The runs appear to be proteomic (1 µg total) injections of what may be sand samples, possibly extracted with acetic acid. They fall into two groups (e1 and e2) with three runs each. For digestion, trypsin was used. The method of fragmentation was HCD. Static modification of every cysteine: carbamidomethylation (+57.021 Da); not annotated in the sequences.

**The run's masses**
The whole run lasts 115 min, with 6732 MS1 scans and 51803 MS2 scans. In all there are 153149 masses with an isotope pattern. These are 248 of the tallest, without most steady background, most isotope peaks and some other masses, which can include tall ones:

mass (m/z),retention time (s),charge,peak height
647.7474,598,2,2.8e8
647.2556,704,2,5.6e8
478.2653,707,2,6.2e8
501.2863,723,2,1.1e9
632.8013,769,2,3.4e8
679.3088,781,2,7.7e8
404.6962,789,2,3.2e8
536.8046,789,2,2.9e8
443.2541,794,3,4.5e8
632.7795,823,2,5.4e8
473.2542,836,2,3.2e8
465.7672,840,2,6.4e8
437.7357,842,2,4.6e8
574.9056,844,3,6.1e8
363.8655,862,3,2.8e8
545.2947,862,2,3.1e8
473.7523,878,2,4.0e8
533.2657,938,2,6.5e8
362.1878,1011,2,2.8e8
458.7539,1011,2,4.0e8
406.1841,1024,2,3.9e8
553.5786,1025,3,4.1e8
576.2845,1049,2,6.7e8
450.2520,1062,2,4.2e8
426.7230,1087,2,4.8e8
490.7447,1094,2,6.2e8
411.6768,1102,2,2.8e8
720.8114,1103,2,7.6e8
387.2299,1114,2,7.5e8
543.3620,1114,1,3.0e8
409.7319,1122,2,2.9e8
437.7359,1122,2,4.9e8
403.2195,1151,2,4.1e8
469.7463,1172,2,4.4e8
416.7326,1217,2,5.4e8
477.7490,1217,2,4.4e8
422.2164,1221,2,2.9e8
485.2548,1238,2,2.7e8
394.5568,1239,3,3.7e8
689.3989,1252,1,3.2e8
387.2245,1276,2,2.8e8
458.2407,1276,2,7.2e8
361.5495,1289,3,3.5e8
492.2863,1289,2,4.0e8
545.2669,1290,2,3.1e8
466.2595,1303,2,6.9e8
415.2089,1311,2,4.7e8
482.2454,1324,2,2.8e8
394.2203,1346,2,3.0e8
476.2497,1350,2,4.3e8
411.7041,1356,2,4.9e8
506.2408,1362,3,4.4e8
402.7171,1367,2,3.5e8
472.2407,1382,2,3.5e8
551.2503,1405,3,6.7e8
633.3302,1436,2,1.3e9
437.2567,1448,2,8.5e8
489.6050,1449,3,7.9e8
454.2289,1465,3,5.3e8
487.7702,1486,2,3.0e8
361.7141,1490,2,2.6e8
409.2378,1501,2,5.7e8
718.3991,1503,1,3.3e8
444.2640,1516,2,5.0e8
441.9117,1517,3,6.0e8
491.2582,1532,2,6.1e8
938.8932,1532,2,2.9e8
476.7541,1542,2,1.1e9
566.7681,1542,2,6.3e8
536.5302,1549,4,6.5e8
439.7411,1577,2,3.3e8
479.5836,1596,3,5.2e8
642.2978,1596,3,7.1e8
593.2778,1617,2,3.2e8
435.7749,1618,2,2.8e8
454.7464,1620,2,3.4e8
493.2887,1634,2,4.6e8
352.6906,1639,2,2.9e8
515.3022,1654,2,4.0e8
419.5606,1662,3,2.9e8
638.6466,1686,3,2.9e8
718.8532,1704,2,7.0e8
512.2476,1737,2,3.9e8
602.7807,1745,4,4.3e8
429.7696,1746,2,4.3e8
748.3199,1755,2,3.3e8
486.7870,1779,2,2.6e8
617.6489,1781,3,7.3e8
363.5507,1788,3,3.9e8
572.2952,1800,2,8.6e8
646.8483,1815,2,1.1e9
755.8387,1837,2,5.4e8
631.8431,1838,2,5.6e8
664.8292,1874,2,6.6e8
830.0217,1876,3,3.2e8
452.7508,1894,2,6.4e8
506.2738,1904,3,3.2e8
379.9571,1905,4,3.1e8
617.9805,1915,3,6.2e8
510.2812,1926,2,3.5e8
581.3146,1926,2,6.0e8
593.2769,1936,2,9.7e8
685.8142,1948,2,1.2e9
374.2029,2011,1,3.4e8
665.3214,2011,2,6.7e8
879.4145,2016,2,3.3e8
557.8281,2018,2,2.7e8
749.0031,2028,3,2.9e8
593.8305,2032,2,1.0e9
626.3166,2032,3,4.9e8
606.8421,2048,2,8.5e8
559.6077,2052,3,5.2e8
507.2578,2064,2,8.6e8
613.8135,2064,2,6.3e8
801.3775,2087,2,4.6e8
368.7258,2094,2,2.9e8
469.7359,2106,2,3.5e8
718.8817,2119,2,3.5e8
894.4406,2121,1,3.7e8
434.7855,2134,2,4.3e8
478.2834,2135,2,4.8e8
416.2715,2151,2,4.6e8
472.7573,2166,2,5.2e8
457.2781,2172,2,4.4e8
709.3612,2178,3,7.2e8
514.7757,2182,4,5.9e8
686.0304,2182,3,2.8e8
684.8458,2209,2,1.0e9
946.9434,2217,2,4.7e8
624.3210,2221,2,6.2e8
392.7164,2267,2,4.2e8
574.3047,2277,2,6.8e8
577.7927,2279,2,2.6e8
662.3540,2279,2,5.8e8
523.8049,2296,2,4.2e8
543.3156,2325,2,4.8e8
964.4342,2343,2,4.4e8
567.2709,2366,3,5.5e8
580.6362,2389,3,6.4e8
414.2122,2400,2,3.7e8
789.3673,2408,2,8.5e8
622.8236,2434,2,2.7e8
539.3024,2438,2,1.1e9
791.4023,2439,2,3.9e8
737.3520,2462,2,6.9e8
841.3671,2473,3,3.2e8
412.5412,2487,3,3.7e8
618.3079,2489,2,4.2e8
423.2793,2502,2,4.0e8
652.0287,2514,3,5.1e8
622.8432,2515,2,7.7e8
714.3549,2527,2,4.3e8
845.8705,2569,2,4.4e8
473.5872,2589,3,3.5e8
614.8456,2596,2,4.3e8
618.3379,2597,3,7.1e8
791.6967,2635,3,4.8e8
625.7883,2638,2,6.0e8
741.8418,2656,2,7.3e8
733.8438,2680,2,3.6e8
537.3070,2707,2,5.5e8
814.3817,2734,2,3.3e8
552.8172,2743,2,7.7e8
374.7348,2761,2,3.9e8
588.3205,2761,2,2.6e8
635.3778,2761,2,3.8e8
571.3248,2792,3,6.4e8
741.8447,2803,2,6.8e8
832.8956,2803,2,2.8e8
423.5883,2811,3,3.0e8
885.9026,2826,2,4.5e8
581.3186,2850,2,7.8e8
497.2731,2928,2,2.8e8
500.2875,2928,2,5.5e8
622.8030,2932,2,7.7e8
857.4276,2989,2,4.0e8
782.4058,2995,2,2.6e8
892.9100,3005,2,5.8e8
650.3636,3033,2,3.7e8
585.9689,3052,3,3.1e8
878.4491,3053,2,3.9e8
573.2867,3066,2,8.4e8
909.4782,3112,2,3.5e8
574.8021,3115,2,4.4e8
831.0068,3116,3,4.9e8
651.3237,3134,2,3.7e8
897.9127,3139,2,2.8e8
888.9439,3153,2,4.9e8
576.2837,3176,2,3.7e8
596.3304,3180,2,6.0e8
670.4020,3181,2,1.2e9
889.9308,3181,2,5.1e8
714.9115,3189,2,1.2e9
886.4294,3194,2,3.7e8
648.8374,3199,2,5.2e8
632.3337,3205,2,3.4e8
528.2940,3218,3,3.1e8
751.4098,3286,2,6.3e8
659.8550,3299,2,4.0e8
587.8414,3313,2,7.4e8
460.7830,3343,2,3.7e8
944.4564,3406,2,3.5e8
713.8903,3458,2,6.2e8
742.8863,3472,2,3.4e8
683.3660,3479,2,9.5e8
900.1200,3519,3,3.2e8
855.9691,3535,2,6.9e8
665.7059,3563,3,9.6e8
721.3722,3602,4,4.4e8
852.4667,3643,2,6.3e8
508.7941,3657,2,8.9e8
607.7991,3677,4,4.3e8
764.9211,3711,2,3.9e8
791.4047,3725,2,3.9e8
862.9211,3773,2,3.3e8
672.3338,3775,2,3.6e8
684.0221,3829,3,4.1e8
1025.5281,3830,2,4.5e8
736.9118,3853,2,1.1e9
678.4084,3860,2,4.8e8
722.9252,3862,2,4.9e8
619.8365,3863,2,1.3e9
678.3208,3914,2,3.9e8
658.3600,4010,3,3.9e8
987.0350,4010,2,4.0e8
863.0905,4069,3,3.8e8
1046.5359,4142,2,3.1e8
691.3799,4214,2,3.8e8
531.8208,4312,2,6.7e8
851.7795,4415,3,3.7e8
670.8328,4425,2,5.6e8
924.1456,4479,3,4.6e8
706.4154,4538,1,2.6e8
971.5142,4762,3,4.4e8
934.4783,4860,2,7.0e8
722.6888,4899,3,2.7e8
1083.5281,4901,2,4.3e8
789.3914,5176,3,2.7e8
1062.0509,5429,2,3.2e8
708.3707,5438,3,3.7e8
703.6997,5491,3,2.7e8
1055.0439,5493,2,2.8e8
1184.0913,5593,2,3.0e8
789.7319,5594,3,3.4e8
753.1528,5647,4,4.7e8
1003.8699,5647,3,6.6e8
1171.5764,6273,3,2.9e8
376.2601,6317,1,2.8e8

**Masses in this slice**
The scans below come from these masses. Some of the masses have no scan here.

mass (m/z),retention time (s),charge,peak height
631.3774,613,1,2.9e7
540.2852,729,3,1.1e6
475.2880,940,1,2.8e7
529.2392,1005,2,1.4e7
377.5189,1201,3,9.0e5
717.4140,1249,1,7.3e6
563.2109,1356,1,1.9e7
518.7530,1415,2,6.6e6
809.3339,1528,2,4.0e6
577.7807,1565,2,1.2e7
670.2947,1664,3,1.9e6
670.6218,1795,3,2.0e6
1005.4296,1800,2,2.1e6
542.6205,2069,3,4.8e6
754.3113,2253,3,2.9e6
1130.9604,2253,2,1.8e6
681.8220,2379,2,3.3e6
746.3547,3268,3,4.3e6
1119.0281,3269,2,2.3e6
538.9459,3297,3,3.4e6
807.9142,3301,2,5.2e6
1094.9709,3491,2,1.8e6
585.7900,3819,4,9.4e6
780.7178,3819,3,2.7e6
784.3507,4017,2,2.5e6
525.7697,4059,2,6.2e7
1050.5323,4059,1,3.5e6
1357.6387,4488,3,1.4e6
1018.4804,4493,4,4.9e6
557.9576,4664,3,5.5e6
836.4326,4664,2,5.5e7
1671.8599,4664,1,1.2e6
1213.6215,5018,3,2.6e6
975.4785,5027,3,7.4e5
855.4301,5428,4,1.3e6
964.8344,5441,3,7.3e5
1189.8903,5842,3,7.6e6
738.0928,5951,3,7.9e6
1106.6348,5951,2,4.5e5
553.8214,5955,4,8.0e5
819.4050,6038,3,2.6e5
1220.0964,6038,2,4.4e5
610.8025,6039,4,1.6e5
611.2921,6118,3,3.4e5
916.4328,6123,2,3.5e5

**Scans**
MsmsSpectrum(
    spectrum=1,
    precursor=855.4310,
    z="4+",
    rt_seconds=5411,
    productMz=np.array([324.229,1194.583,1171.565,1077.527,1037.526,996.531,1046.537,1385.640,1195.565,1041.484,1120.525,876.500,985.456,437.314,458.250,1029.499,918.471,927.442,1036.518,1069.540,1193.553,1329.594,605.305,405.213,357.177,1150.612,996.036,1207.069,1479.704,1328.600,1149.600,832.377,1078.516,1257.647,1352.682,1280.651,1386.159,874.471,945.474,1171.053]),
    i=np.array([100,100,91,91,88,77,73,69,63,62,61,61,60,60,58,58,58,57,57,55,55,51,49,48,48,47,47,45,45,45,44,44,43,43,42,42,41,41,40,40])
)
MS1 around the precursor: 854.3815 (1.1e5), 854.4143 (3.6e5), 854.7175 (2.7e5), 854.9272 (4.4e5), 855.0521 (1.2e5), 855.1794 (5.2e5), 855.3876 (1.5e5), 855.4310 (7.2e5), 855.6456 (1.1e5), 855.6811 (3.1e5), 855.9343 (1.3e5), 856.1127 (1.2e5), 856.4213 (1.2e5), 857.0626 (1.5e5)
Peak identities:
605.305  y5
918.471  y8
1046.537  y9
927.442  y16^2
1041.484  y18^2
1120.525  y20^2
1171.053  y21^2
1328.600  y24^2
1029.499  y9-NH3
405.213  b4-NH3
324.229  int. PIL
357.177  int. VQE
437.314  int. PILI
1171.565  y21^2 iso1
Proposed peptides:
* NPPILILDEATSALDSHSEHMVQEALNNVMK at M+2 (90%)

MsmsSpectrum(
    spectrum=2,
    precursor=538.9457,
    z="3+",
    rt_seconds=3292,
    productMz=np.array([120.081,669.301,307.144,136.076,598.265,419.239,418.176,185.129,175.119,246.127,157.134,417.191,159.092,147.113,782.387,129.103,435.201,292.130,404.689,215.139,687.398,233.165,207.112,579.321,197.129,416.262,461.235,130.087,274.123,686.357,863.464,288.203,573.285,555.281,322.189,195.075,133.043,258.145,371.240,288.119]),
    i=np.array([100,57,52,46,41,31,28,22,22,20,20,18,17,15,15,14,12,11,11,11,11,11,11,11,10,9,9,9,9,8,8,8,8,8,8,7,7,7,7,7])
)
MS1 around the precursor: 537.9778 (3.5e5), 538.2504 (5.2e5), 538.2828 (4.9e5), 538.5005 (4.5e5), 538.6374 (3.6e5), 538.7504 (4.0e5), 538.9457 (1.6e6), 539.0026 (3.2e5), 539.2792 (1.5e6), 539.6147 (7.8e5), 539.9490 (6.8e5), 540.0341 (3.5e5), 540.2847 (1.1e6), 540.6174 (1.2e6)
Peak identities:
147.113  y1
307.144  y2
435.201  y3
598.265  y4
669.301  y5
782.387  y6
185.129  b2
129.103  y1-H2O
130.087  y1-NH3
417.191  y3-H2O
418.176  y3-NH3
157.134  a2
197.129  int. LT-H2O
215.139  int. LT
288.119  int. SAE
292.130  int. YQ
120.081  imm(F)
133.043  imm(C(cam))
136.076  imm(Y)
Proposed peptides:
* IALTSAEFLAYQCK (99%)

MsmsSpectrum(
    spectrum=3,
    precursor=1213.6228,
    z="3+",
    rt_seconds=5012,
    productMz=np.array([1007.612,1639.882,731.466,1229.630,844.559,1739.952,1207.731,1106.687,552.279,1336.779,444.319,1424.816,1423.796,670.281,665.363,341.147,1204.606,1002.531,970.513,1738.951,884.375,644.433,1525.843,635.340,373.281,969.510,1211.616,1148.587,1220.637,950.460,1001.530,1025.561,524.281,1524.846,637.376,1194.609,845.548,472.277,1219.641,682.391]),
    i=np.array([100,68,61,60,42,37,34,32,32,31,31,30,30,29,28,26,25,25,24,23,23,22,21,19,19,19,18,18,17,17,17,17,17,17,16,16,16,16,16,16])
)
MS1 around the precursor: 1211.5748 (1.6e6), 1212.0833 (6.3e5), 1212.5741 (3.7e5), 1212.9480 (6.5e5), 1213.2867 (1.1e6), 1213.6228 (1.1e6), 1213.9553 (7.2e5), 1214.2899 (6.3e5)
Peak identities:
373.281  y3
444.319  y4
644.433  y6
731.466  y7
844.559  y8
1007.612  y9
1106.687  y10
1207.731  y11
1336.779  y12
1423.796  y13
1524.846  y14
1639.882  y15
1738.951  y16
1204.606  y22^2
682.391  b8
1229.630  b14
552.279  b7-NH3
665.363  b8-NH3
969.510  b11-H2O
970.513  b11-NH3
1211.616  b14-H2O
341.147  int. PQD
670.281  int. PQDSNQ
1525.843  y14 iso1
1739.952  y16 iso1
Proposed peptides:
* LGGLGGNLGTFGANPQDSNQVDTSETVYISSLALLK at M+2 (90%)

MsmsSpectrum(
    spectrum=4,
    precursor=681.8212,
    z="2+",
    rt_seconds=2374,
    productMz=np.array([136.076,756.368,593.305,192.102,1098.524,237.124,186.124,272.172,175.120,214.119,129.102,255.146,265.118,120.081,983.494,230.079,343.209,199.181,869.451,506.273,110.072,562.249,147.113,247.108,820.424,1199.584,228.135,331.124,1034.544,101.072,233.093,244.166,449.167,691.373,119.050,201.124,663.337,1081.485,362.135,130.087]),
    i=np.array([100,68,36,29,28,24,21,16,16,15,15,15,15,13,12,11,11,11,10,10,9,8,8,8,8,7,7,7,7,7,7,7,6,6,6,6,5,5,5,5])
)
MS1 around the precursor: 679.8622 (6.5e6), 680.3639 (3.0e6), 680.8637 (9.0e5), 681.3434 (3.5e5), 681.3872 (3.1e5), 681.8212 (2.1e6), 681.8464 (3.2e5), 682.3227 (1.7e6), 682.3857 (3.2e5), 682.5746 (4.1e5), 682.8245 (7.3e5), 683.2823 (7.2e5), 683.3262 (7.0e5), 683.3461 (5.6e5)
Peak identities:
175.120  y1
272.172  y2
343.209  y3
506.273  y4
593.305  y5
756.368  y6
869.451  y7
983.494  y8
1098.524  y9
265.118  b2
255.146  y2-NH3
247.108  b2-H2O
362.135  b3-H2O
237.124  a2
228.135  int. NL
230.079  int. DN
331.124  int. TDN
136.076  imm(Y)
Proposed peptides:
* YTDNLYSYAPR (99%)

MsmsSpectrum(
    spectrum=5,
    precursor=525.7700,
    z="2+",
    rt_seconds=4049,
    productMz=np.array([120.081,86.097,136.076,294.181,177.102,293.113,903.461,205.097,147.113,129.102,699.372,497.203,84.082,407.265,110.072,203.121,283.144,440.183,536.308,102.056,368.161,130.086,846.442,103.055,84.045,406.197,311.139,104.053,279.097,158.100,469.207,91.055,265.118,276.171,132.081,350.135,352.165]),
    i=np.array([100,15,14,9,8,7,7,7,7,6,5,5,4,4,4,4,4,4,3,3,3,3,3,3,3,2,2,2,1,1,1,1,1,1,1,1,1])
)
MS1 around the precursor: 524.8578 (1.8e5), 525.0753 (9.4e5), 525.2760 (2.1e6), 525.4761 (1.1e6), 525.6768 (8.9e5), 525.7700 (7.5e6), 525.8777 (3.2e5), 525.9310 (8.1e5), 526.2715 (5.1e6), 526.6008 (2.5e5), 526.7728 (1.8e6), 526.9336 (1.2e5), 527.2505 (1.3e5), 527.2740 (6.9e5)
Peak identities:
147.113  y1
294.181  y2
407.265  y3
536.308  y4
699.372  y5
846.442  y6
903.461  y7
205.097  b2
352.165  b3
129.102  y1-H2O
130.086  y1-NH3
276.171  y2-H2O
177.102  a2
265.118  int. YE-CO
283.144  int. FY-CO
293.113  int. YE
311.139  int. FY
368.161  int. GFY
406.197  int. YEI
440.183  int. FYE
497.203  int. GFYE
84.045  imm(E-H2O)
84.082  imm(K-NH3)
86.097  imm(L/I)
102.056  imm(E)
120.081  imm(F)
136.076  imm(Y)
Proposed peptides:
* FGFYEIFK (99%)

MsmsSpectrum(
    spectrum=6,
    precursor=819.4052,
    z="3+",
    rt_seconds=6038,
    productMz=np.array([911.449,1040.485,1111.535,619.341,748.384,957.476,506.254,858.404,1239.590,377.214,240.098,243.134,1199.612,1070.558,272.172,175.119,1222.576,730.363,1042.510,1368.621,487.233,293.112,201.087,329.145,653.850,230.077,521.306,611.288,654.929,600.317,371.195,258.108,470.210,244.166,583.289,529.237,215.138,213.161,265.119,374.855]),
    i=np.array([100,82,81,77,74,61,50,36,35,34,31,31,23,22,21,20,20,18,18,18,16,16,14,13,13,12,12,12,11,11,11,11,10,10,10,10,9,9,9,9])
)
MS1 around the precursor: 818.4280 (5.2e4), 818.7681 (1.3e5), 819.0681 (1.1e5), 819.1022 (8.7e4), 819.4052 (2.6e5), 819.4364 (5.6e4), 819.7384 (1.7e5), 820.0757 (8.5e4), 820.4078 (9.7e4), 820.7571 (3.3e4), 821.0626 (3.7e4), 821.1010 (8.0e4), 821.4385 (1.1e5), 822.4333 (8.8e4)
Peak identities:
175.119  y1
377.214  y3
506.254  y4
619.341  y5
748.384  y6
911.449  y7
1040.485  y8
1111.535  y9
1239.590  y10
1368.621  y11
730.363  y6-H2O
1222.576  y10-NH3
611.288  y10-H2O^2
201.087  int. AE
213.161  int. VI
215.138  int. IE-CO
240.098  int. EQ-H2O
243.134  int. IE
258.108  int. EQ
265.119  int. EY-CO
293.112  int. EY
329.145  int. EQA
371.195  int. QIE
Proposed peptides:
* IGM(+15.99)GQIEEVIEQAEYELETTR at M+2 (90%)

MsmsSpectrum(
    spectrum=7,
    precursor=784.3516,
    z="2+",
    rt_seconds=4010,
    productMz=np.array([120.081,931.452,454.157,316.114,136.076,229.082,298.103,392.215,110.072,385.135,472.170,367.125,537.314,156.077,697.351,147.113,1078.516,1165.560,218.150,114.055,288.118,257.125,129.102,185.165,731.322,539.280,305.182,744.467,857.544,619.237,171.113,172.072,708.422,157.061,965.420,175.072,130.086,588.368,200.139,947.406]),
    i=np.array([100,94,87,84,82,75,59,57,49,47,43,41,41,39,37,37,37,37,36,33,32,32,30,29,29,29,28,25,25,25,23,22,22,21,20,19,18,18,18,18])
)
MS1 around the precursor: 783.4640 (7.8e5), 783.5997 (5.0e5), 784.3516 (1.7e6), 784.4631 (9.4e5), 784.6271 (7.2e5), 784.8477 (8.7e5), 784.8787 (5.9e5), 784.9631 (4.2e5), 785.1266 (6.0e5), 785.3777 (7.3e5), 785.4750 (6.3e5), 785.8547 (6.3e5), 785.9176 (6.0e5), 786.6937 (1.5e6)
Peak identities:
147.113  y1
218.150  y2
305.182  y3
392.215  y4
539.280  y5
697.351  y7
931.452  y9
1078.516  y10
1165.560  y11
114.055  b1
229.082  b2
316.114  b3
129.102  y1-H2O
130.086  y1-NH3
200.139  y2-H2O
298.103  b3-H2O
385.135  b4-H2O
472.170  b5-H2O
619.237  b6-H2O
288.118  a3
157.061  int. SS-H2O
175.072  int. SS
120.081  imm(F)
Proposed peptides:
* (+42.01)-ADSSSFFSSAFSSAK (99%)

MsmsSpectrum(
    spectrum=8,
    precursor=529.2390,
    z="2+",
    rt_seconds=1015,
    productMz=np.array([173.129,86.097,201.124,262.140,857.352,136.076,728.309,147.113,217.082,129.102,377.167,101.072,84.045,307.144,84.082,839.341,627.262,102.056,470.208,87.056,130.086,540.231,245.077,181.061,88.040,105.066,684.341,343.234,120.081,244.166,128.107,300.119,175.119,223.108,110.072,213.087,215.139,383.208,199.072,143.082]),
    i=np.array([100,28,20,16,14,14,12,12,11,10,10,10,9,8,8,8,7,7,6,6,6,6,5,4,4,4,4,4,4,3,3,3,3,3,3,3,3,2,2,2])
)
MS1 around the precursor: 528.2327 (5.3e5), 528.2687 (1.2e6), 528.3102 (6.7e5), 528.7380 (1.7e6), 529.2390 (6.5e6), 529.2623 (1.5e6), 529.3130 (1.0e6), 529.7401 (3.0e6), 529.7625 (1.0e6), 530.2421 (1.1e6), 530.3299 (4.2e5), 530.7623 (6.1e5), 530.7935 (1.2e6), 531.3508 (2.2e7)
Peak identities:
147.113  y1
262.140  y2
377.167  y3
540.231  y4
627.262  y5
728.309  y6
857.352  y7
201.124  b2
129.102  y1-H2O
130.086  y1-NH3
839.341  y7-H2O
173.129  a2
84.045  imm(E-H2O)
84.082  imm(K-NH3)
86.097  imm(L/I)
88.040  imm(D)
102.056  imm(E)
136.076  imm(Y)
Proposed peptides:
* SLETSYDDK (99%)

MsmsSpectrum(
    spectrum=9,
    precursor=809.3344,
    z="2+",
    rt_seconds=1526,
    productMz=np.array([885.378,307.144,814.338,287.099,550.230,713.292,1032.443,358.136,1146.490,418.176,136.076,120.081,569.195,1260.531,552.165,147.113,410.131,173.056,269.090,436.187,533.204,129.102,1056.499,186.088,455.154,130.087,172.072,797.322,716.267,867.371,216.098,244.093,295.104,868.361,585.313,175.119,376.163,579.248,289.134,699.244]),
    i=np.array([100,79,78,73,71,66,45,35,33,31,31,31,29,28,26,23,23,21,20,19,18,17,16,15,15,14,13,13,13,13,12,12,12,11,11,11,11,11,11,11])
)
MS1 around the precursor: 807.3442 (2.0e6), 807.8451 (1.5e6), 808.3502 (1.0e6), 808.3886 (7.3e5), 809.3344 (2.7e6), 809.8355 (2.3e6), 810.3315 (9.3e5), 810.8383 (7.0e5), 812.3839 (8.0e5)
Peak identities:
147.113  y1
307.144  y2
436.187  y3
550.230  y4
713.292  y5
814.338  y6
885.378  y7
1032.443  y8
1146.490  y9
1260.531  y10
173.056  b2
287.099  b3
358.136  b4
129.102  y1-H2O
130.087  y1-NH3
289.134  y2-H2O
418.176  y3-H2O
533.204  y4-NH3
797.322  y6-NH3
867.371  y7-H2O
269.090  b3-H2O
455.154  b5-NH3
569.195  b6-NH3
716.267  b7-NH3
172.072  int. GN
186.088  int. NA
216.098  int. NE-CO
244.093  int. NE
376.163  int. NNF
120.081  imm(F)
136.076  imm(Y)
Proposed peptides:
* DGNANNFATYNECK (99%)

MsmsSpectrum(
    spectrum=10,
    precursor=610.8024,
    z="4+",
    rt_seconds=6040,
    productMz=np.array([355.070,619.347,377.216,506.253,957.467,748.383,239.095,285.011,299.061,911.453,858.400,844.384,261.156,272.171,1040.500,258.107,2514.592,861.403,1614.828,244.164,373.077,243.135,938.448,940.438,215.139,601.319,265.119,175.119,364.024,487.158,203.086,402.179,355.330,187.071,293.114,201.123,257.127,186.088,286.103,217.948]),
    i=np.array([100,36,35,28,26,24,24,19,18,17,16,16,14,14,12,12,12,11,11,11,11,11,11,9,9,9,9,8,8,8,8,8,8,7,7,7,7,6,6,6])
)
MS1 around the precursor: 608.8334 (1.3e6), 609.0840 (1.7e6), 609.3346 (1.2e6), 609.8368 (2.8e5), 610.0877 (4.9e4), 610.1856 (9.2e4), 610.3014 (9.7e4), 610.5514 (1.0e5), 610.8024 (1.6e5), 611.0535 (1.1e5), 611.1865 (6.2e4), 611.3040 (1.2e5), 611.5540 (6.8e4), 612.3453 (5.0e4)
Peak identities:
175.119  y1
377.216  y3
506.253  y4
619.347  y5
748.383  y6
911.453  y7
1040.500  y8
858.400  b8
957.467  b9
601.319  y5-H2O
940.438  b9-NH3
Proposed peptides:
* IGMGQIEEVIEQAEYELETTR at M+2 (90%)

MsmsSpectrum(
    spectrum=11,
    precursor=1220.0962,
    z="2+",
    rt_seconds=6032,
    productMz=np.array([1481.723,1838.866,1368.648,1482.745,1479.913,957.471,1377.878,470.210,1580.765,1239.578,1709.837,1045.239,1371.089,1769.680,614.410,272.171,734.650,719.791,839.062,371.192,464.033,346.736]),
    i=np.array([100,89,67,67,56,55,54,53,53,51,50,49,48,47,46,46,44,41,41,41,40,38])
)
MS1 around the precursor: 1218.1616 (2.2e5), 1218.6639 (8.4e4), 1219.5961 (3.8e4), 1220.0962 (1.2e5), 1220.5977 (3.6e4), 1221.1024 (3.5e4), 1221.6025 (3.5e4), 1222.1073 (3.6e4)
Peak identities:
1239.578  y10
1368.648  y11
1481.723  y12
1580.765  y13
1709.837  y14
1838.866  y15
957.471  b9
470.210  b5-NH3
371.192  int. QIE
Proposed peptides:
* IGMGQIEEVIEQAEYELETTR at M+1 (90%)

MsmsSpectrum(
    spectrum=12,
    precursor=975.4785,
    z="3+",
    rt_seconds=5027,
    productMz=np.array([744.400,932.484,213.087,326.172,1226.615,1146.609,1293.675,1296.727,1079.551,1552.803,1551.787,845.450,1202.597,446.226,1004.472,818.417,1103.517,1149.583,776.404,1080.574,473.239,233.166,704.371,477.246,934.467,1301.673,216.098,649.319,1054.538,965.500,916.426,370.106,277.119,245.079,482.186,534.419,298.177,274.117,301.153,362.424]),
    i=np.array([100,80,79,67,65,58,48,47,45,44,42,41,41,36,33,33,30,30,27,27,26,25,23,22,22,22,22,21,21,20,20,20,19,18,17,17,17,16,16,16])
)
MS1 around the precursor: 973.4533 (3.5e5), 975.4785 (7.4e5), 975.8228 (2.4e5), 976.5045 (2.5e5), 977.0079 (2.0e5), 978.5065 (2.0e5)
Peak identities:
477.246  y4
744.400  y7
845.450  y8
932.484  y9
1079.551  y10
1226.615  y11
1551.787  y14
776.404  y14^2
326.172  int. PDI
473.239  int. PDIF
1552.803  y14 iso1
Proposed peptides:
* TSASN(+0.98)GLEIDVDAVPDIFFSTPAVSTNR (90%)

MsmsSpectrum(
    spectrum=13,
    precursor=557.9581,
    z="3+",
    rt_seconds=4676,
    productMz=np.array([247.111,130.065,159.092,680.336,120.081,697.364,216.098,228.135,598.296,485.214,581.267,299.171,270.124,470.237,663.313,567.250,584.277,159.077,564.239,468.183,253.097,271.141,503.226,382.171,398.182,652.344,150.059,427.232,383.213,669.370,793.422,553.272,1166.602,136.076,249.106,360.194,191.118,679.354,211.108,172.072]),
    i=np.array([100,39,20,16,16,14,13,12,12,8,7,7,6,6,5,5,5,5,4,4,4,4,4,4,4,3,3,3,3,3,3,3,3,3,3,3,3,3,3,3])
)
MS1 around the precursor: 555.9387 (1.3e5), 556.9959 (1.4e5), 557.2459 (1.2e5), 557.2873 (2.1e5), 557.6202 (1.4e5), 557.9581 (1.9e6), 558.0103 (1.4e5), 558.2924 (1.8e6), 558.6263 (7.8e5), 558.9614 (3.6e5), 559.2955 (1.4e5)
Peak identities:
150.059  y1
247.111  y2
360.194  y3
228.135  b2
299.171  b3
427.232  b4
598.296  b6
697.364  b7
211.108  b2-NH3
581.267  b6-NH3
679.354  b7-H2O
680.336  b7-NH3
793.422  b8-NH3
669.370  a7
172.072  int. GN
216.098  int. SQ
271.141  int. GNV
503.226  int. SQWT
159.092  imm(W)
Proposed peptides:
* INAQGNVLSQWTLPM (99%)

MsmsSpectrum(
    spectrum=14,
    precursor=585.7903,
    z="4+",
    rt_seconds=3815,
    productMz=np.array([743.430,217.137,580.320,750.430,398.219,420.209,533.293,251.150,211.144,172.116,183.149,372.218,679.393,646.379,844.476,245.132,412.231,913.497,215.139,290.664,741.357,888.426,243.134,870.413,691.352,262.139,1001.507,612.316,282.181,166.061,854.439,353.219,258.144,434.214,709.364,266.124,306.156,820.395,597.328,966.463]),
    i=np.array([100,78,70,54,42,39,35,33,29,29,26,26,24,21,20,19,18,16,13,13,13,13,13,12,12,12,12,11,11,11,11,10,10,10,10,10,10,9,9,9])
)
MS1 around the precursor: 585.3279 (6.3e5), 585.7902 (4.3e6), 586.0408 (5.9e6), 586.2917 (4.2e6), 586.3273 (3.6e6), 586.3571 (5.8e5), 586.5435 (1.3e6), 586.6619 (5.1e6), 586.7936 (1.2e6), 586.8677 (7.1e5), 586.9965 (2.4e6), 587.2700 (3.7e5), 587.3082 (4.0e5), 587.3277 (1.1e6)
Peak identities:
412.231  y3
580.320  y5
290.664  y5^2
709.364  y6
966.463  y8
245.132  b2
258.144  y2-NH3
691.352  y6-H2O
820.395  y7-NH3
217.137  a2
306.156  int. PAH
434.214  int. PAHQ
Proposed peptides:
* MLEFIDHVFLEEQEPAHQK (90%)
Likely interfering peptide: IHFPLAAYTPLISADK (3+, m/z 586.33): b2 251.150, y2 262.139, b3 398.219, y4 420.209, y5 533.293, y6 646.379, b6 679.393, y7 743.430, b7 750.430, y8 844.476, b8 913.497

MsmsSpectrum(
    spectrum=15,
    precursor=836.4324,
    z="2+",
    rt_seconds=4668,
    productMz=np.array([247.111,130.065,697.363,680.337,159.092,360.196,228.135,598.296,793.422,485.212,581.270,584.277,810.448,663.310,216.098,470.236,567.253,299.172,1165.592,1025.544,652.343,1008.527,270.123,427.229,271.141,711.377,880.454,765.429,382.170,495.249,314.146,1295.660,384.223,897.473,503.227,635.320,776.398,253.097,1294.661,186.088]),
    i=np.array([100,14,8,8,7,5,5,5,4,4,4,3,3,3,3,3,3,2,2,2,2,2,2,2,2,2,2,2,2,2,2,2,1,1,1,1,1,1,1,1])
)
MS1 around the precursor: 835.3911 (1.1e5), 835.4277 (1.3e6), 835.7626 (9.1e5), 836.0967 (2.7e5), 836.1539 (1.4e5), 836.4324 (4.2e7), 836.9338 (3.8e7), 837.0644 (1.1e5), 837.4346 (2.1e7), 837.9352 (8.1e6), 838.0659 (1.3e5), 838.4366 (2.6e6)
Same neutral mass as scan 13, at another charge and at about the same time. Recurring here: that scan's b2, b3, b4, b6, b7, y2 and y3.
Peak identities:
247.111  y2
360.196  y3
228.135  b2
299.172  b3
427.229  b4
598.296  b6
697.363  b7
810.448  b8
897.473  b9
1025.544  b10
581.270  b6-NH3
680.337  b7-NH3
793.422  b8-NH3
880.454  b9-NH3
1294.661  b12-H2O
186.088  int. NA
216.098  int. SQ
271.141  int. GNV
314.146  int. NAQ
384.223  int. GNVL
503.227  int. SQWT
159.092  imm(W)
1295.660  b12-H2O iso1
Proposed peptides:
* INAQGNVLSQWTLPM (98%)

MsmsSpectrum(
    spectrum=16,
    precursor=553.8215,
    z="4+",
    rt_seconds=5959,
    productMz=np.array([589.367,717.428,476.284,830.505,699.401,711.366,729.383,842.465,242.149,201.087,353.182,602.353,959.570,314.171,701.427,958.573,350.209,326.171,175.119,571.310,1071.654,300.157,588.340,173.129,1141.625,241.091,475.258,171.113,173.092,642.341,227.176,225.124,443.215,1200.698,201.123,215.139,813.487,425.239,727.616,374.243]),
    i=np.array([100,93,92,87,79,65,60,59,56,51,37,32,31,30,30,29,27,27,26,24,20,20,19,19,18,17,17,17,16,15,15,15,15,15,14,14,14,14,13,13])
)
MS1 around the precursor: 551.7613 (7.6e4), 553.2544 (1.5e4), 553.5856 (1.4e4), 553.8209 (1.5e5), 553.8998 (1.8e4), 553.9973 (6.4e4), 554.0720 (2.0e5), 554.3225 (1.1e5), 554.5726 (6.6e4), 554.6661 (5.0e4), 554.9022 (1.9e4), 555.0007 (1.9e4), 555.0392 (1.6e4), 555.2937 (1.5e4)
Peak identities:
175.119  y1
476.284  y4
589.367  y5
717.428  y6
830.505  y7
958.573  y8
1071.654  y9
1200.698  y10
571.310  b5
642.341  b6
729.383  b7
842.465  b8
350.209  y6-H2O^2
813.487  y7-NH3
326.171  b3-NH3
711.366  b7-H2O
171.113  int. VA
173.092  int. AE-CO
173.129  int. SL-CO
201.087  int. AE
201.123  int. SL
215.139  int. TL
242.149  int. LQ
300.157  int. DLA
314.171  int. AEL
443.215  int. VDDL
959.570  y8 iso1
Proposed peptides:
* KVDDLASLVAELQLQLSTLR (99%)

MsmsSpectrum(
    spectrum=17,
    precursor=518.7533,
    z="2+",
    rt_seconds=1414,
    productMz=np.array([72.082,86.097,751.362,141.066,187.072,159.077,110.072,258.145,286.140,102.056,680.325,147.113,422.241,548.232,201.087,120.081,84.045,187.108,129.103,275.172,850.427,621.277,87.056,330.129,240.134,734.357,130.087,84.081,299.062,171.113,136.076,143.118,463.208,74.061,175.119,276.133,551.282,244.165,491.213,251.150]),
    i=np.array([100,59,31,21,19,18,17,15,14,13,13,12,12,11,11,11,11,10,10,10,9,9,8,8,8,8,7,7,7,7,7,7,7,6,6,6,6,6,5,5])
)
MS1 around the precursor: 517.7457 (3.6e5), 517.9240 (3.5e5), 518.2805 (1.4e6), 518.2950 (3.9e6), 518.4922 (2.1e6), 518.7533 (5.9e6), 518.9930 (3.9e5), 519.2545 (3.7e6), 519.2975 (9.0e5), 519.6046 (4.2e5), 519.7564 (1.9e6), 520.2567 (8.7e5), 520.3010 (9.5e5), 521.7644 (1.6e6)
Peak identities:
147.113  y1
275.172  y2
422.241  y3
551.282  y4
680.325  y5
751.362  y6
850.427  y7
187.072  b2
286.140  b3
129.103  y1-H2O
130.087  y1-NH3
159.077  a2
258.145  a3
143.118  int. VA-CO
171.113  int. VA
201.087  int. AE
276.133  int. FQ
330.129  int. AEE
72.082  imm(V)
84.045  imm(E-H2O)
84.081  imm(K-NH3)
102.056  imm(E)
120.081  imm(F)
Proposed peptides:
* ADVAEEFQK (99%)

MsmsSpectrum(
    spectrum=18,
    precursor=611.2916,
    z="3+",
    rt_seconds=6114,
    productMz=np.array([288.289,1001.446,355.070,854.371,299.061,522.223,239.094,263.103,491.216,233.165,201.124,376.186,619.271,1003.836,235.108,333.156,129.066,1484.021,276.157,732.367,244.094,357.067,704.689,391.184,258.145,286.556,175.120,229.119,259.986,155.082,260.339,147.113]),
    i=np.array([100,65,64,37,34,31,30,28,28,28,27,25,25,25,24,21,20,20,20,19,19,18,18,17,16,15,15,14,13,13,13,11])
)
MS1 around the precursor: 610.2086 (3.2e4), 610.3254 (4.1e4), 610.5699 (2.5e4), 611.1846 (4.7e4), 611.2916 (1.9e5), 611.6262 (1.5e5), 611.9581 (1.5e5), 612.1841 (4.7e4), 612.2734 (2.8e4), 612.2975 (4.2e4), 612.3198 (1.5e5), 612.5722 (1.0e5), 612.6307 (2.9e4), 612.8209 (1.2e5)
Peak identities:
147.113  y1
276.157  y2
391.184  y3
522.223  y4
854.371  y7
1001.446  y8
129.066  b2
244.094  b3
619.271  b6
732.367  b7
258.145  y2-H2O
333.156  int. FGQ
376.186  int. DFL
491.216  int. DFLD
Proposed peptides:
* GADFLDIVFGQFMDEK (99%)

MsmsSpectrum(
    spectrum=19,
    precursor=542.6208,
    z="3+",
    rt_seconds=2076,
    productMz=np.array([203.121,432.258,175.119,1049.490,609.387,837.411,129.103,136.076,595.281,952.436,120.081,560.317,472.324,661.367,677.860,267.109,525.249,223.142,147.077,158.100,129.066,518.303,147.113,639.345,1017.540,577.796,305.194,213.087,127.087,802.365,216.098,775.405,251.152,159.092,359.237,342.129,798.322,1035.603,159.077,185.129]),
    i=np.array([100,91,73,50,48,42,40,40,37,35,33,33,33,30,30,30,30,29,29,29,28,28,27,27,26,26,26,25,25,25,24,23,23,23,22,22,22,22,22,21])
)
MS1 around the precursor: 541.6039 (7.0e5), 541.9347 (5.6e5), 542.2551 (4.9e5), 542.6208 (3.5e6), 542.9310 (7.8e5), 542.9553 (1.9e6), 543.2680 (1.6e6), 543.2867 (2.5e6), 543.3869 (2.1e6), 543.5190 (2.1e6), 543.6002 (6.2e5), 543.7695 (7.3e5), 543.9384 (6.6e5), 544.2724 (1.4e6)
Peak identities:
175.119  y1
432.258  y4
560.317  y5
661.367  y6
775.405  y7
1017.540  y9
577.796  y10^2
1049.490  b9-NH3
525.249  b9-NH3^2
203.121  a2
Proposed peptides:
* MVQLHELNTQGISR (99%)

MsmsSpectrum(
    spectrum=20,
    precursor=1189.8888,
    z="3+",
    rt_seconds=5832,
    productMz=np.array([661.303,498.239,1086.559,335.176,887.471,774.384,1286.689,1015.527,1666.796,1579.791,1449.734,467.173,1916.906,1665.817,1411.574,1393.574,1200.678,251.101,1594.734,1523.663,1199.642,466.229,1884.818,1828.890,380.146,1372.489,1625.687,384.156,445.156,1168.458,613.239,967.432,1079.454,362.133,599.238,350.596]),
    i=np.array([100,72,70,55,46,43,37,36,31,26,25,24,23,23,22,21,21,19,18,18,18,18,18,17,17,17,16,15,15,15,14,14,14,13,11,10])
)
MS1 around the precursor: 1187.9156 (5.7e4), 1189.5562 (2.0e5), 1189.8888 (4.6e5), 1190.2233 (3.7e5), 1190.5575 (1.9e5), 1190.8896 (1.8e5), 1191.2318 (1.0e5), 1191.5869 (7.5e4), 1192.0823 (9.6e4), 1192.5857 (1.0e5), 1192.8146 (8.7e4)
Peak identities: no ion series assigned
Proposed peptides: no confident match
Several fragments fit a peptide of similar m/z: EALSTYDSVDDDVLQSYSEYSLAQLIYYGMK (3+, m/z 1189.56): y3 335.176, y4 498.239, y5 661.303, y6 774.384, y7 887.471, y8 1015.527, y9 1086.559, y10 1199.642, y11 1286.689, y14 1665.817, y15 1828.890

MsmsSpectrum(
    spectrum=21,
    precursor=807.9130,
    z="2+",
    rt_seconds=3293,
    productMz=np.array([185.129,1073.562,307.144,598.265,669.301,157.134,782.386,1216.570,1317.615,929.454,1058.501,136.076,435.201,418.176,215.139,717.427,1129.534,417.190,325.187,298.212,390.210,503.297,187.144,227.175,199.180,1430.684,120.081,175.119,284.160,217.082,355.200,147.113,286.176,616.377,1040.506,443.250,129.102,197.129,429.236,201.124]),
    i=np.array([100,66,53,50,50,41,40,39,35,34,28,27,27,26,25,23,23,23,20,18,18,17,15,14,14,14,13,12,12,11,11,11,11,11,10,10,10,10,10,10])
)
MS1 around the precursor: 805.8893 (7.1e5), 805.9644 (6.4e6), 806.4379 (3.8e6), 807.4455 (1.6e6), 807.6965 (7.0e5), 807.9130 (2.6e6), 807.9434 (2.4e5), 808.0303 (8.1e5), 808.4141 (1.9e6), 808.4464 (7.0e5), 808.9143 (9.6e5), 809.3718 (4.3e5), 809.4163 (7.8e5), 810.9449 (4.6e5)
The same neutral mass as scan 2, at another charge and at about the same time. The peaks in common include that scan's b2, y1, y2, y3, y4, y5 and y6.
Peak identities:
147.113  y1
307.144  y2
435.201  y3
598.265  y4
669.301  y5
782.386  y6
929.454  y7
1058.501  y8
1129.534  y9
1216.570  y10
1317.615  y11
185.129  b2
298.212  b3
129.102  y1-H2O
417.190  y3-H2O
418.176  y3-NH3
157.134  a2
187.144  int. LT-CO
197.129  int. LT-H2O
215.139  int. LT
286.176  int. ALT
120.081  imm(F)
136.076  imm(Y)
Proposed peptides:
* IALTSAEFLAYQCK (99%)

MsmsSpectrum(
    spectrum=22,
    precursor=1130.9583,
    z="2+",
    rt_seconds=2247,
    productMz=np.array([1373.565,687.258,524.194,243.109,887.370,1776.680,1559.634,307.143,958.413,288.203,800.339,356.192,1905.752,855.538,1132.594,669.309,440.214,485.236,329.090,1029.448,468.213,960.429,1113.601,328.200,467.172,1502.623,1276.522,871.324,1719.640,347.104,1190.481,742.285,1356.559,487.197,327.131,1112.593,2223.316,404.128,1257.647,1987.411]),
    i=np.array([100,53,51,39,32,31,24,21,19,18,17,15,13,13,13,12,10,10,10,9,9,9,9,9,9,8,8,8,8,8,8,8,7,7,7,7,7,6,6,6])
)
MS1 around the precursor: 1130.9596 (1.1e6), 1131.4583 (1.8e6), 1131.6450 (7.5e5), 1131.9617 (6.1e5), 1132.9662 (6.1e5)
Peak identities:
307.143  y2
467.172  y3
524.194  y4
687.258  y5
800.339  y6
887.370  y7
958.413  y8
1029.448  y9
1276.522  y11
1373.565  y12
1502.623  y13
1559.634  y14
1719.640  y15
1776.680  y16
243.109  b3
356.192  b4
485.236  b5
468.213  b5-NH3
742.285  b8-NH3
871.324  b9-NH3
328.200  a4
329.090  int. EGC-H2O
347.104  int. EGC
487.197  int. PSCAA
Proposed peptides:
* GANLEGCGEPSCAASLYGCCK (99%)

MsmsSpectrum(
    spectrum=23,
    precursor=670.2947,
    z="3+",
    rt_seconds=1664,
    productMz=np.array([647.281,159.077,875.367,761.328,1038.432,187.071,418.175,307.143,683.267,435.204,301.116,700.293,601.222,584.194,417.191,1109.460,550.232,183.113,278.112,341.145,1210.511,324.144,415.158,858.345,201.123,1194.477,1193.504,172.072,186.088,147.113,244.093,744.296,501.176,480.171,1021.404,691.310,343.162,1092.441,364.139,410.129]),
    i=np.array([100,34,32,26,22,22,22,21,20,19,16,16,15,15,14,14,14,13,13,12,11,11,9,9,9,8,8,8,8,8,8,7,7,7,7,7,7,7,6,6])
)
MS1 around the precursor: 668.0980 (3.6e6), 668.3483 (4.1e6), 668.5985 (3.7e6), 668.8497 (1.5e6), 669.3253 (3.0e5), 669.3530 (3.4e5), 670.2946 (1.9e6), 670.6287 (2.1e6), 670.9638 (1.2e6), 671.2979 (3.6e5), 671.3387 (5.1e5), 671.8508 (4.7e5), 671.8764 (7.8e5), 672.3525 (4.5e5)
Peak identities:
147.113  y1
307.143  y2
435.204  y3
550.232  y4
647.281  y5
324.144  y5^2
761.328  y6
875.367  y7
1038.432  y8
1109.460  y9
1210.511  y10
187.071  b2
301.116  b3
601.222  b6
700.293  b7
417.191  y3-H2O
418.175  y3-NH3
744.296  y6-NH3
858.345  y7-NH3
1021.404  y8-NH3
1092.441  y9-NH3
584.194  b6-NH3
683.267  b7-NH3
159.077  a2
172.072  int. NG
183.113  int. VT-H2O
186.088  int. AN
201.123  int. VT
244.093  int. NE
278.112  int. YN
341.145  int. PDQ
343.162  int. NEV
415.158  int. NGNE
501.176  int. PDQC
Proposed peptides:
* DANGNEVVTAYNNPDQCK (99%)

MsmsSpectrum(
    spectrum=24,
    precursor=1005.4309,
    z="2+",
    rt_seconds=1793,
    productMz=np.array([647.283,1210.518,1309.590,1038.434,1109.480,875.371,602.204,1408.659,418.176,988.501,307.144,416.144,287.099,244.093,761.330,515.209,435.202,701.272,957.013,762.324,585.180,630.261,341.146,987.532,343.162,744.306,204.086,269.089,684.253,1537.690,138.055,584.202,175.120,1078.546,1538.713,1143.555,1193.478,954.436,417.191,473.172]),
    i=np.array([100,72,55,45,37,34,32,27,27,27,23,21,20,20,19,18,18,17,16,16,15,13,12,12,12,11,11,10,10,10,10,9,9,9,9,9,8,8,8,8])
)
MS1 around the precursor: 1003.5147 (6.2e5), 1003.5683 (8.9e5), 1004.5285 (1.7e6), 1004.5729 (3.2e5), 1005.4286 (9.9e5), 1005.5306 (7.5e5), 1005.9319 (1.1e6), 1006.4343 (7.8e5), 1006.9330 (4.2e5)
Against scan 23, the neutral mass is about 0.98 Da heavier. The peaks in common include scan 23's y2, y3, y5, y6, y7, y8, y9 and y10. Shifted by that mass: that scan's b6 to 602.204, b7 to 701.272.
Peak identities:
307.144  y2
435.202  y3
647.283  y5
761.330  y6
875.371  y7
1038.434  y8
1109.480  y9
1210.518  y10
1309.590  y11
1408.659  y12
1537.690  y13
473.172  b5
602.204  b6
701.272  b7
417.191  y3-H2O
418.176  y3-NH3
630.261  y5-NH3
744.306  y6-NH3
1193.478  y10-NH3
584.202  b6-H2O
585.180  b6-NH3
684.253  b7-NH3
244.093  int. NE
287.099  int. N(+0.98)GN
341.146  int. PDQ
343.162  int. NEV
416.144  int. N(+0.98)GNE
Proposed peptides:
* DAN(+0.98)GNEVVTAYNNPDQCK (85%)
* DANGN(+0.98)EVVTAYNNPDQCK (5%)

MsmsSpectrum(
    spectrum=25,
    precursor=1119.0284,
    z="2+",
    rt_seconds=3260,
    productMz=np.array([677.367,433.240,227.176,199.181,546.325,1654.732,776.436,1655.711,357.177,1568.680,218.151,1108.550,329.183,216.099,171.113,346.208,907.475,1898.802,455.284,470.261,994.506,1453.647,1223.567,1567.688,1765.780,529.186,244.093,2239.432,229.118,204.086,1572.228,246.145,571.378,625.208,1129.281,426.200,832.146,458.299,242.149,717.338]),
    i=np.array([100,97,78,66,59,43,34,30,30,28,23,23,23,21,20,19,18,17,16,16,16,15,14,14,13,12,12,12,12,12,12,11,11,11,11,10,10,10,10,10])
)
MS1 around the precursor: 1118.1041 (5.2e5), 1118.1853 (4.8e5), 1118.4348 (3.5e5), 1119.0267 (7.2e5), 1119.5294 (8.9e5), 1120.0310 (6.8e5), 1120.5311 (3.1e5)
Peak identities:
218.151  y2
346.208  y3
433.240  y4
546.325  y5
677.367  y6
776.436  y7
907.475  y8
994.506  y9
1108.550  y10
1223.567  y11
1567.688  y14
227.176  b2
455.284  b4
329.183  y3-NH3
199.181  a2
216.099  int. QS
229.118  int. ID
244.093  int. DQ
357.177  int. IDQ
470.261  int. IIDQ
Proposed peptides:
* LIIDQSDNDDNSMVMLSQAK (99%)

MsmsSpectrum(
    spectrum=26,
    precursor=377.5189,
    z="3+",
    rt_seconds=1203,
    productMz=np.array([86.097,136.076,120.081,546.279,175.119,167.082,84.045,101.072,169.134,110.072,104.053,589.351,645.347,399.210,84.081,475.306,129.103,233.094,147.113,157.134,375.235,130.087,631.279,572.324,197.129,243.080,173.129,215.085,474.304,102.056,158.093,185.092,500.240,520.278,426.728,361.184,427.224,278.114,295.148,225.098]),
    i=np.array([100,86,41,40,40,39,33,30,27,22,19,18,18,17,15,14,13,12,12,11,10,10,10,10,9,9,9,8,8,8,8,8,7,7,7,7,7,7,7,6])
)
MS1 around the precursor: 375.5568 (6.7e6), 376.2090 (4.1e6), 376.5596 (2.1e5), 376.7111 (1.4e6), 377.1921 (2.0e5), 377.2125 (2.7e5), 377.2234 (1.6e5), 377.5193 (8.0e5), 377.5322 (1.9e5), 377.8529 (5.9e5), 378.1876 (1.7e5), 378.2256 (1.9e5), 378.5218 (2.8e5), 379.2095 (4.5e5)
Peak identities:
175.119  y1
399.210  y3
546.279  y4
645.347  y5
158.093  y1-NH3
295.148  y2-NH3
426.728  y7-H2O^2
427.224  y7-NH3^2
243.080  b2-H2O
102.056  a1
233.094  a2
84.045  imm(E-H2O)
101.072  imm(Q)
104.053  imm(M)
110.072  imm(H)
120.081  imm(F)
Proposed peptides:
* EMQPVFSHR (99%)

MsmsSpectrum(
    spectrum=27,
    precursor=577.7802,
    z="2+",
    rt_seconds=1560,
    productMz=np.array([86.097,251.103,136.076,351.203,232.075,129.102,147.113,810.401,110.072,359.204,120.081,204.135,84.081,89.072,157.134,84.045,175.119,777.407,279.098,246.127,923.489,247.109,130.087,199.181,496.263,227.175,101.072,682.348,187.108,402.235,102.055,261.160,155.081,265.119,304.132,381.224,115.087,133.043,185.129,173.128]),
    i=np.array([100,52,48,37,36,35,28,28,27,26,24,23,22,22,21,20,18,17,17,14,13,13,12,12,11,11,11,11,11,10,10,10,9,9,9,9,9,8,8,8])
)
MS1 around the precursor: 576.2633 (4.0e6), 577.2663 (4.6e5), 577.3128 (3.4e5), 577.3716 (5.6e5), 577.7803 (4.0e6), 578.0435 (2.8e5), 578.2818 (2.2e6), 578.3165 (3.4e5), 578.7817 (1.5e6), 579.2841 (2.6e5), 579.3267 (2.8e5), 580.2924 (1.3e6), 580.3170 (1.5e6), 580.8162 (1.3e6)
Peak identities:
175.119  y1
359.204  y3
496.263  y4
682.348  y5
810.401  y7
923.489  y8
232.075  b2
86.097  imm(L/I)
110.072  imm(H)
133.043  imm(C(cam))
Proposed peptides:
* ACIGAWHPSR (99%)

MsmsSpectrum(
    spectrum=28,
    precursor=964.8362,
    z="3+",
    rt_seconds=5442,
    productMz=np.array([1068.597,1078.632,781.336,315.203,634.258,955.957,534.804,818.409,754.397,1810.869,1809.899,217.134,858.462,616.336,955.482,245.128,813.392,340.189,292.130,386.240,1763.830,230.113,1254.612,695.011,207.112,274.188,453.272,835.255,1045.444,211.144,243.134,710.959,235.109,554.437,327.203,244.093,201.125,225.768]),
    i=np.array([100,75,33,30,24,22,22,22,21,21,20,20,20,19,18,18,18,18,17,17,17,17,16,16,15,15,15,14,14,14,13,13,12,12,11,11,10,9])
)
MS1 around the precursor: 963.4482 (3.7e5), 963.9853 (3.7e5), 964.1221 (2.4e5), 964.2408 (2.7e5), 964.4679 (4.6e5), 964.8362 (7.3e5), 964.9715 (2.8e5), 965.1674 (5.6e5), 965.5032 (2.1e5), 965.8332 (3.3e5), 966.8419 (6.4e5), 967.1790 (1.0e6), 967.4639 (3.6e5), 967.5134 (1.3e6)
Peak identities:
315.203  y3
386.240  y4
616.336  y6
858.462  y8
1068.597  y10
534.804  y10^2
235.109  b2
292.130  b3
818.409  b8
201.125  y2-NH3
207.112  a2
327.203  int. LNV
340.189  int. PLE
453.272  int. IPLE
781.336  int. PFCTQF
Proposed peptides:
* SFGAELNVLPFCTQFIPLEITEAPAK (90%)

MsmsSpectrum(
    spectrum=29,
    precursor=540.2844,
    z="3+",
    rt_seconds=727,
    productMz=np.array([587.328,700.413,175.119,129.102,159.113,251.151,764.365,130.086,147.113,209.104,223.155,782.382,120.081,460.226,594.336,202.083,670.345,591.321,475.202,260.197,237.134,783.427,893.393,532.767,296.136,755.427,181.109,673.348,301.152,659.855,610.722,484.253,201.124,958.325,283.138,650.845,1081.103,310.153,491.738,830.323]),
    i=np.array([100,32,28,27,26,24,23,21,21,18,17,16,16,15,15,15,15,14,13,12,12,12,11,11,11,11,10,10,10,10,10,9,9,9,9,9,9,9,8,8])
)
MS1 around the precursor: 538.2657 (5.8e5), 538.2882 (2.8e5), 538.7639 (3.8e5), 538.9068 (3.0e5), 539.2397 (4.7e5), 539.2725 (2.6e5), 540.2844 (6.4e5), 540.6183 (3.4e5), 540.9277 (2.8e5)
Peak identities:
175.119  y1
587.328  y5
700.413  y6
591.321  y11^2
659.855  y12^2
202.083  b2
301.152  b3
782.382  b8
460.226  b9^2
650.845  y12-H2O^2
283.138  b3-H2O
764.365  b8-H2O
181.109  int. HA-CO
209.104  int. HA
223.155  int. HI-CO
237.134  int. VH
251.151  int. HI
310.153  int. HAT
Proposed peptides:
* NSVHATTAHIGQVQR (99%)

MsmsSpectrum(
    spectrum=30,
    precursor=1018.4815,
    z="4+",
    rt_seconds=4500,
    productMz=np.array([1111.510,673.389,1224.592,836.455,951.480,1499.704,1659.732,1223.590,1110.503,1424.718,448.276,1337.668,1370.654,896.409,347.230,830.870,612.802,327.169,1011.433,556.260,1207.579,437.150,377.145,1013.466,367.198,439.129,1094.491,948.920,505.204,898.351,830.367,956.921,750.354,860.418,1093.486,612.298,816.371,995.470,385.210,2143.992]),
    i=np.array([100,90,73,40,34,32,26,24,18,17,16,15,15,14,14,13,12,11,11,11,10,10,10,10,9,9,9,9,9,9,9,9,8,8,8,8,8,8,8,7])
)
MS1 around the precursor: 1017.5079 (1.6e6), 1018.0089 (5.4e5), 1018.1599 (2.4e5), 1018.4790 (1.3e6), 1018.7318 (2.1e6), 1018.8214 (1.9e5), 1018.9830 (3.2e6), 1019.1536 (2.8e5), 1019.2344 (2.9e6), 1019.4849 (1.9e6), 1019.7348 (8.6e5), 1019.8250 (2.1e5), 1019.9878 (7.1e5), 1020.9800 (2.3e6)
Peak identities:
347.230  y3
448.276  y4
673.389  y6
836.455  y7
951.480  y8
1111.510  y9
556.260  y9^2
1224.592  y10
612.802  y10^2
1337.668  y11
1424.718  y12
896.409  b8
995.470  b9
1110.503  b10
1223.590  b11
612.298  b11^2
1370.654  b12
1499.704  b13
750.354  b13^2
1659.732  b14
830.367  b14^2
1094.491  y9-NH3
1207.579  y10-NH3
1093.486  b10-NH3
956.921  b17-H2O^2
1013.466  b18-H2O^2
327.169  int. PQT
377.145  int. FND
385.210  int. PSSL
437.150  int. FEC
439.129  int. CDY
505.204  int. FNDQ
830.870  b14^2 iso1
Proposed peptides:
* VLSCQNGHVDIFECPSSLVFNDQSLICDYPQTSLK (90%)

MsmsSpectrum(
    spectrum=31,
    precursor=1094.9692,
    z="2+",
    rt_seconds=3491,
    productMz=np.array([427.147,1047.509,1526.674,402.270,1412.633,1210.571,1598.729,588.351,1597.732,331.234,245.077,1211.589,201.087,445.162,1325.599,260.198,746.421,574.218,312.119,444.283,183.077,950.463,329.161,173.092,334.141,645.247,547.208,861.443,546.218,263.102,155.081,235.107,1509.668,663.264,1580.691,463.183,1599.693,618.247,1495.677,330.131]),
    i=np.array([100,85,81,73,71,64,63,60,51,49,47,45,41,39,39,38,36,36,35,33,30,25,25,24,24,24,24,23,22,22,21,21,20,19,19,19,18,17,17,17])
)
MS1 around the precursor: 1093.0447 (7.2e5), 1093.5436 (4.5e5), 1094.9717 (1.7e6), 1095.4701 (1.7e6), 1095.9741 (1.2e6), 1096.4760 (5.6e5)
Peak identities:
260.198  y2
331.234  y3
402.270  y4
588.351  y5
746.421  y7
861.443  y8
1047.509  y10
1210.571  y11
1325.599  y12
1412.633  y13
1526.674  y14
1597.732  y15
201.087  b2
330.131  b3
445.162  b4
663.264  b6
1509.668  y14-NH3
1580.691  y15-NH3
183.077  b2-H2O
312.119  b3-H2O
427.147  b4-H2O
574.218  b5-H2O
645.247  b6-H2O
173.092  a2
235.107  int. DF-CO
245.077  int. ED
263.102  int. DF
329.161  int. AWA
334.141  int. DFA
463.183  int. AEDF
1598.729  y15 iso1
Proposed peptides:
* EAEDFANSDYGEDSAWAALK (99%)

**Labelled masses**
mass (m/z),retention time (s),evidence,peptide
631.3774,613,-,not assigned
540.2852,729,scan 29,NSVHATTAHIGQVQR
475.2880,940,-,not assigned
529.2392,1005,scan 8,SLETSYDDK
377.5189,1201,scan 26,EMQPVFSHR
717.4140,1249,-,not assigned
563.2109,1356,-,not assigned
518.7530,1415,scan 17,ADVAEEFQK
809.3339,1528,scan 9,DGNANNFATYNECK
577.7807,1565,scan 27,ACIGAWHPSR
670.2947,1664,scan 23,DANGNEVVTAYNNPDQCK
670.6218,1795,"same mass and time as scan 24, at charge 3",DAN(+0.98)GNEVVTAYNNPDQCK (site uncertain)
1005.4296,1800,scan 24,DAN(+0.98)GNEVVTAYNNPDQCK (site uncertain)
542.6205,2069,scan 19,MVQLHELNTQGISR
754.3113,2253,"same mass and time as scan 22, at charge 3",GANLEGCGEPSCAASLYGCCK
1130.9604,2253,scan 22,GANLEGCGEPSCAASLYGCCK
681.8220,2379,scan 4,YTDNLYSYAPR
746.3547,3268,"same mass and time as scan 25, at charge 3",LIIDQSDNDDNSMVMLSQAK
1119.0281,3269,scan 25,LIIDQSDNDDNSMVMLSQAK
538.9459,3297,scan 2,IALTSAEFLAYQCK
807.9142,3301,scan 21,IALTSAEFLAYQCK
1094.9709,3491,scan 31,EAEDFANSDYGEDSAWAALK
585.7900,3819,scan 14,MLEFIDHVFLEEQEPAHQK
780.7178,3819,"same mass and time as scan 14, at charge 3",MLEFIDHVFLEEQEPAHQK
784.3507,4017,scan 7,(+42.01)-ADSSSFFSSAFSSAK
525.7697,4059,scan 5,FGFYEIFK
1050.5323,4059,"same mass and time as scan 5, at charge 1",FGFYEIFK
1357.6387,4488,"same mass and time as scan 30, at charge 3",VLSCQNGHVDIFECPSSLVFNDQSLICDYPQTSLK
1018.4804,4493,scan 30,VLSCQNGHVDIFECPSSLVFNDQSLICDYPQTSLK
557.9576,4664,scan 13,INAQGNVLSQWTLPM
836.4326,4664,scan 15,INAQGNVLSQWTLPM
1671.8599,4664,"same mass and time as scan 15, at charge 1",INAQGNVLSQWTLPM
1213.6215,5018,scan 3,LGGLGGNLGTFGANPQDSNQVDTSETVYISSLALLK at M+2
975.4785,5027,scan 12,TSASN(+0.98)GLEIDVDAVPDIFFSTPAVSTNR
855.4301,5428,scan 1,NPPILILDEATSALDSHSEHMVQEALNNVMK at M+2
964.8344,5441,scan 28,SFGAELNVLPFCTQFIPLEITEAPAK
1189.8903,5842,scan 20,not assigned
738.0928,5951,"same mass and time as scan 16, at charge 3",KVDDLASLVAELQLQLSTLR
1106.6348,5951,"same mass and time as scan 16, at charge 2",KVDDLASLVAELQLQLSTLR
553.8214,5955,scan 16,KVDDLASLVAELQLQLSTLR
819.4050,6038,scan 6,IGM(+15.99)GQIEEVIEQAEYELETTR at M+2
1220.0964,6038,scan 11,IGMGQIEEVIEQAEYELETTR at M+1
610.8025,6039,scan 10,IGMGQIEEVIEQAEYELETTR at M+2
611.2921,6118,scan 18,GADFLDIVFGQFMDEK
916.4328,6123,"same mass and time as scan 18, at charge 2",GADFLDIVFGQFMDEK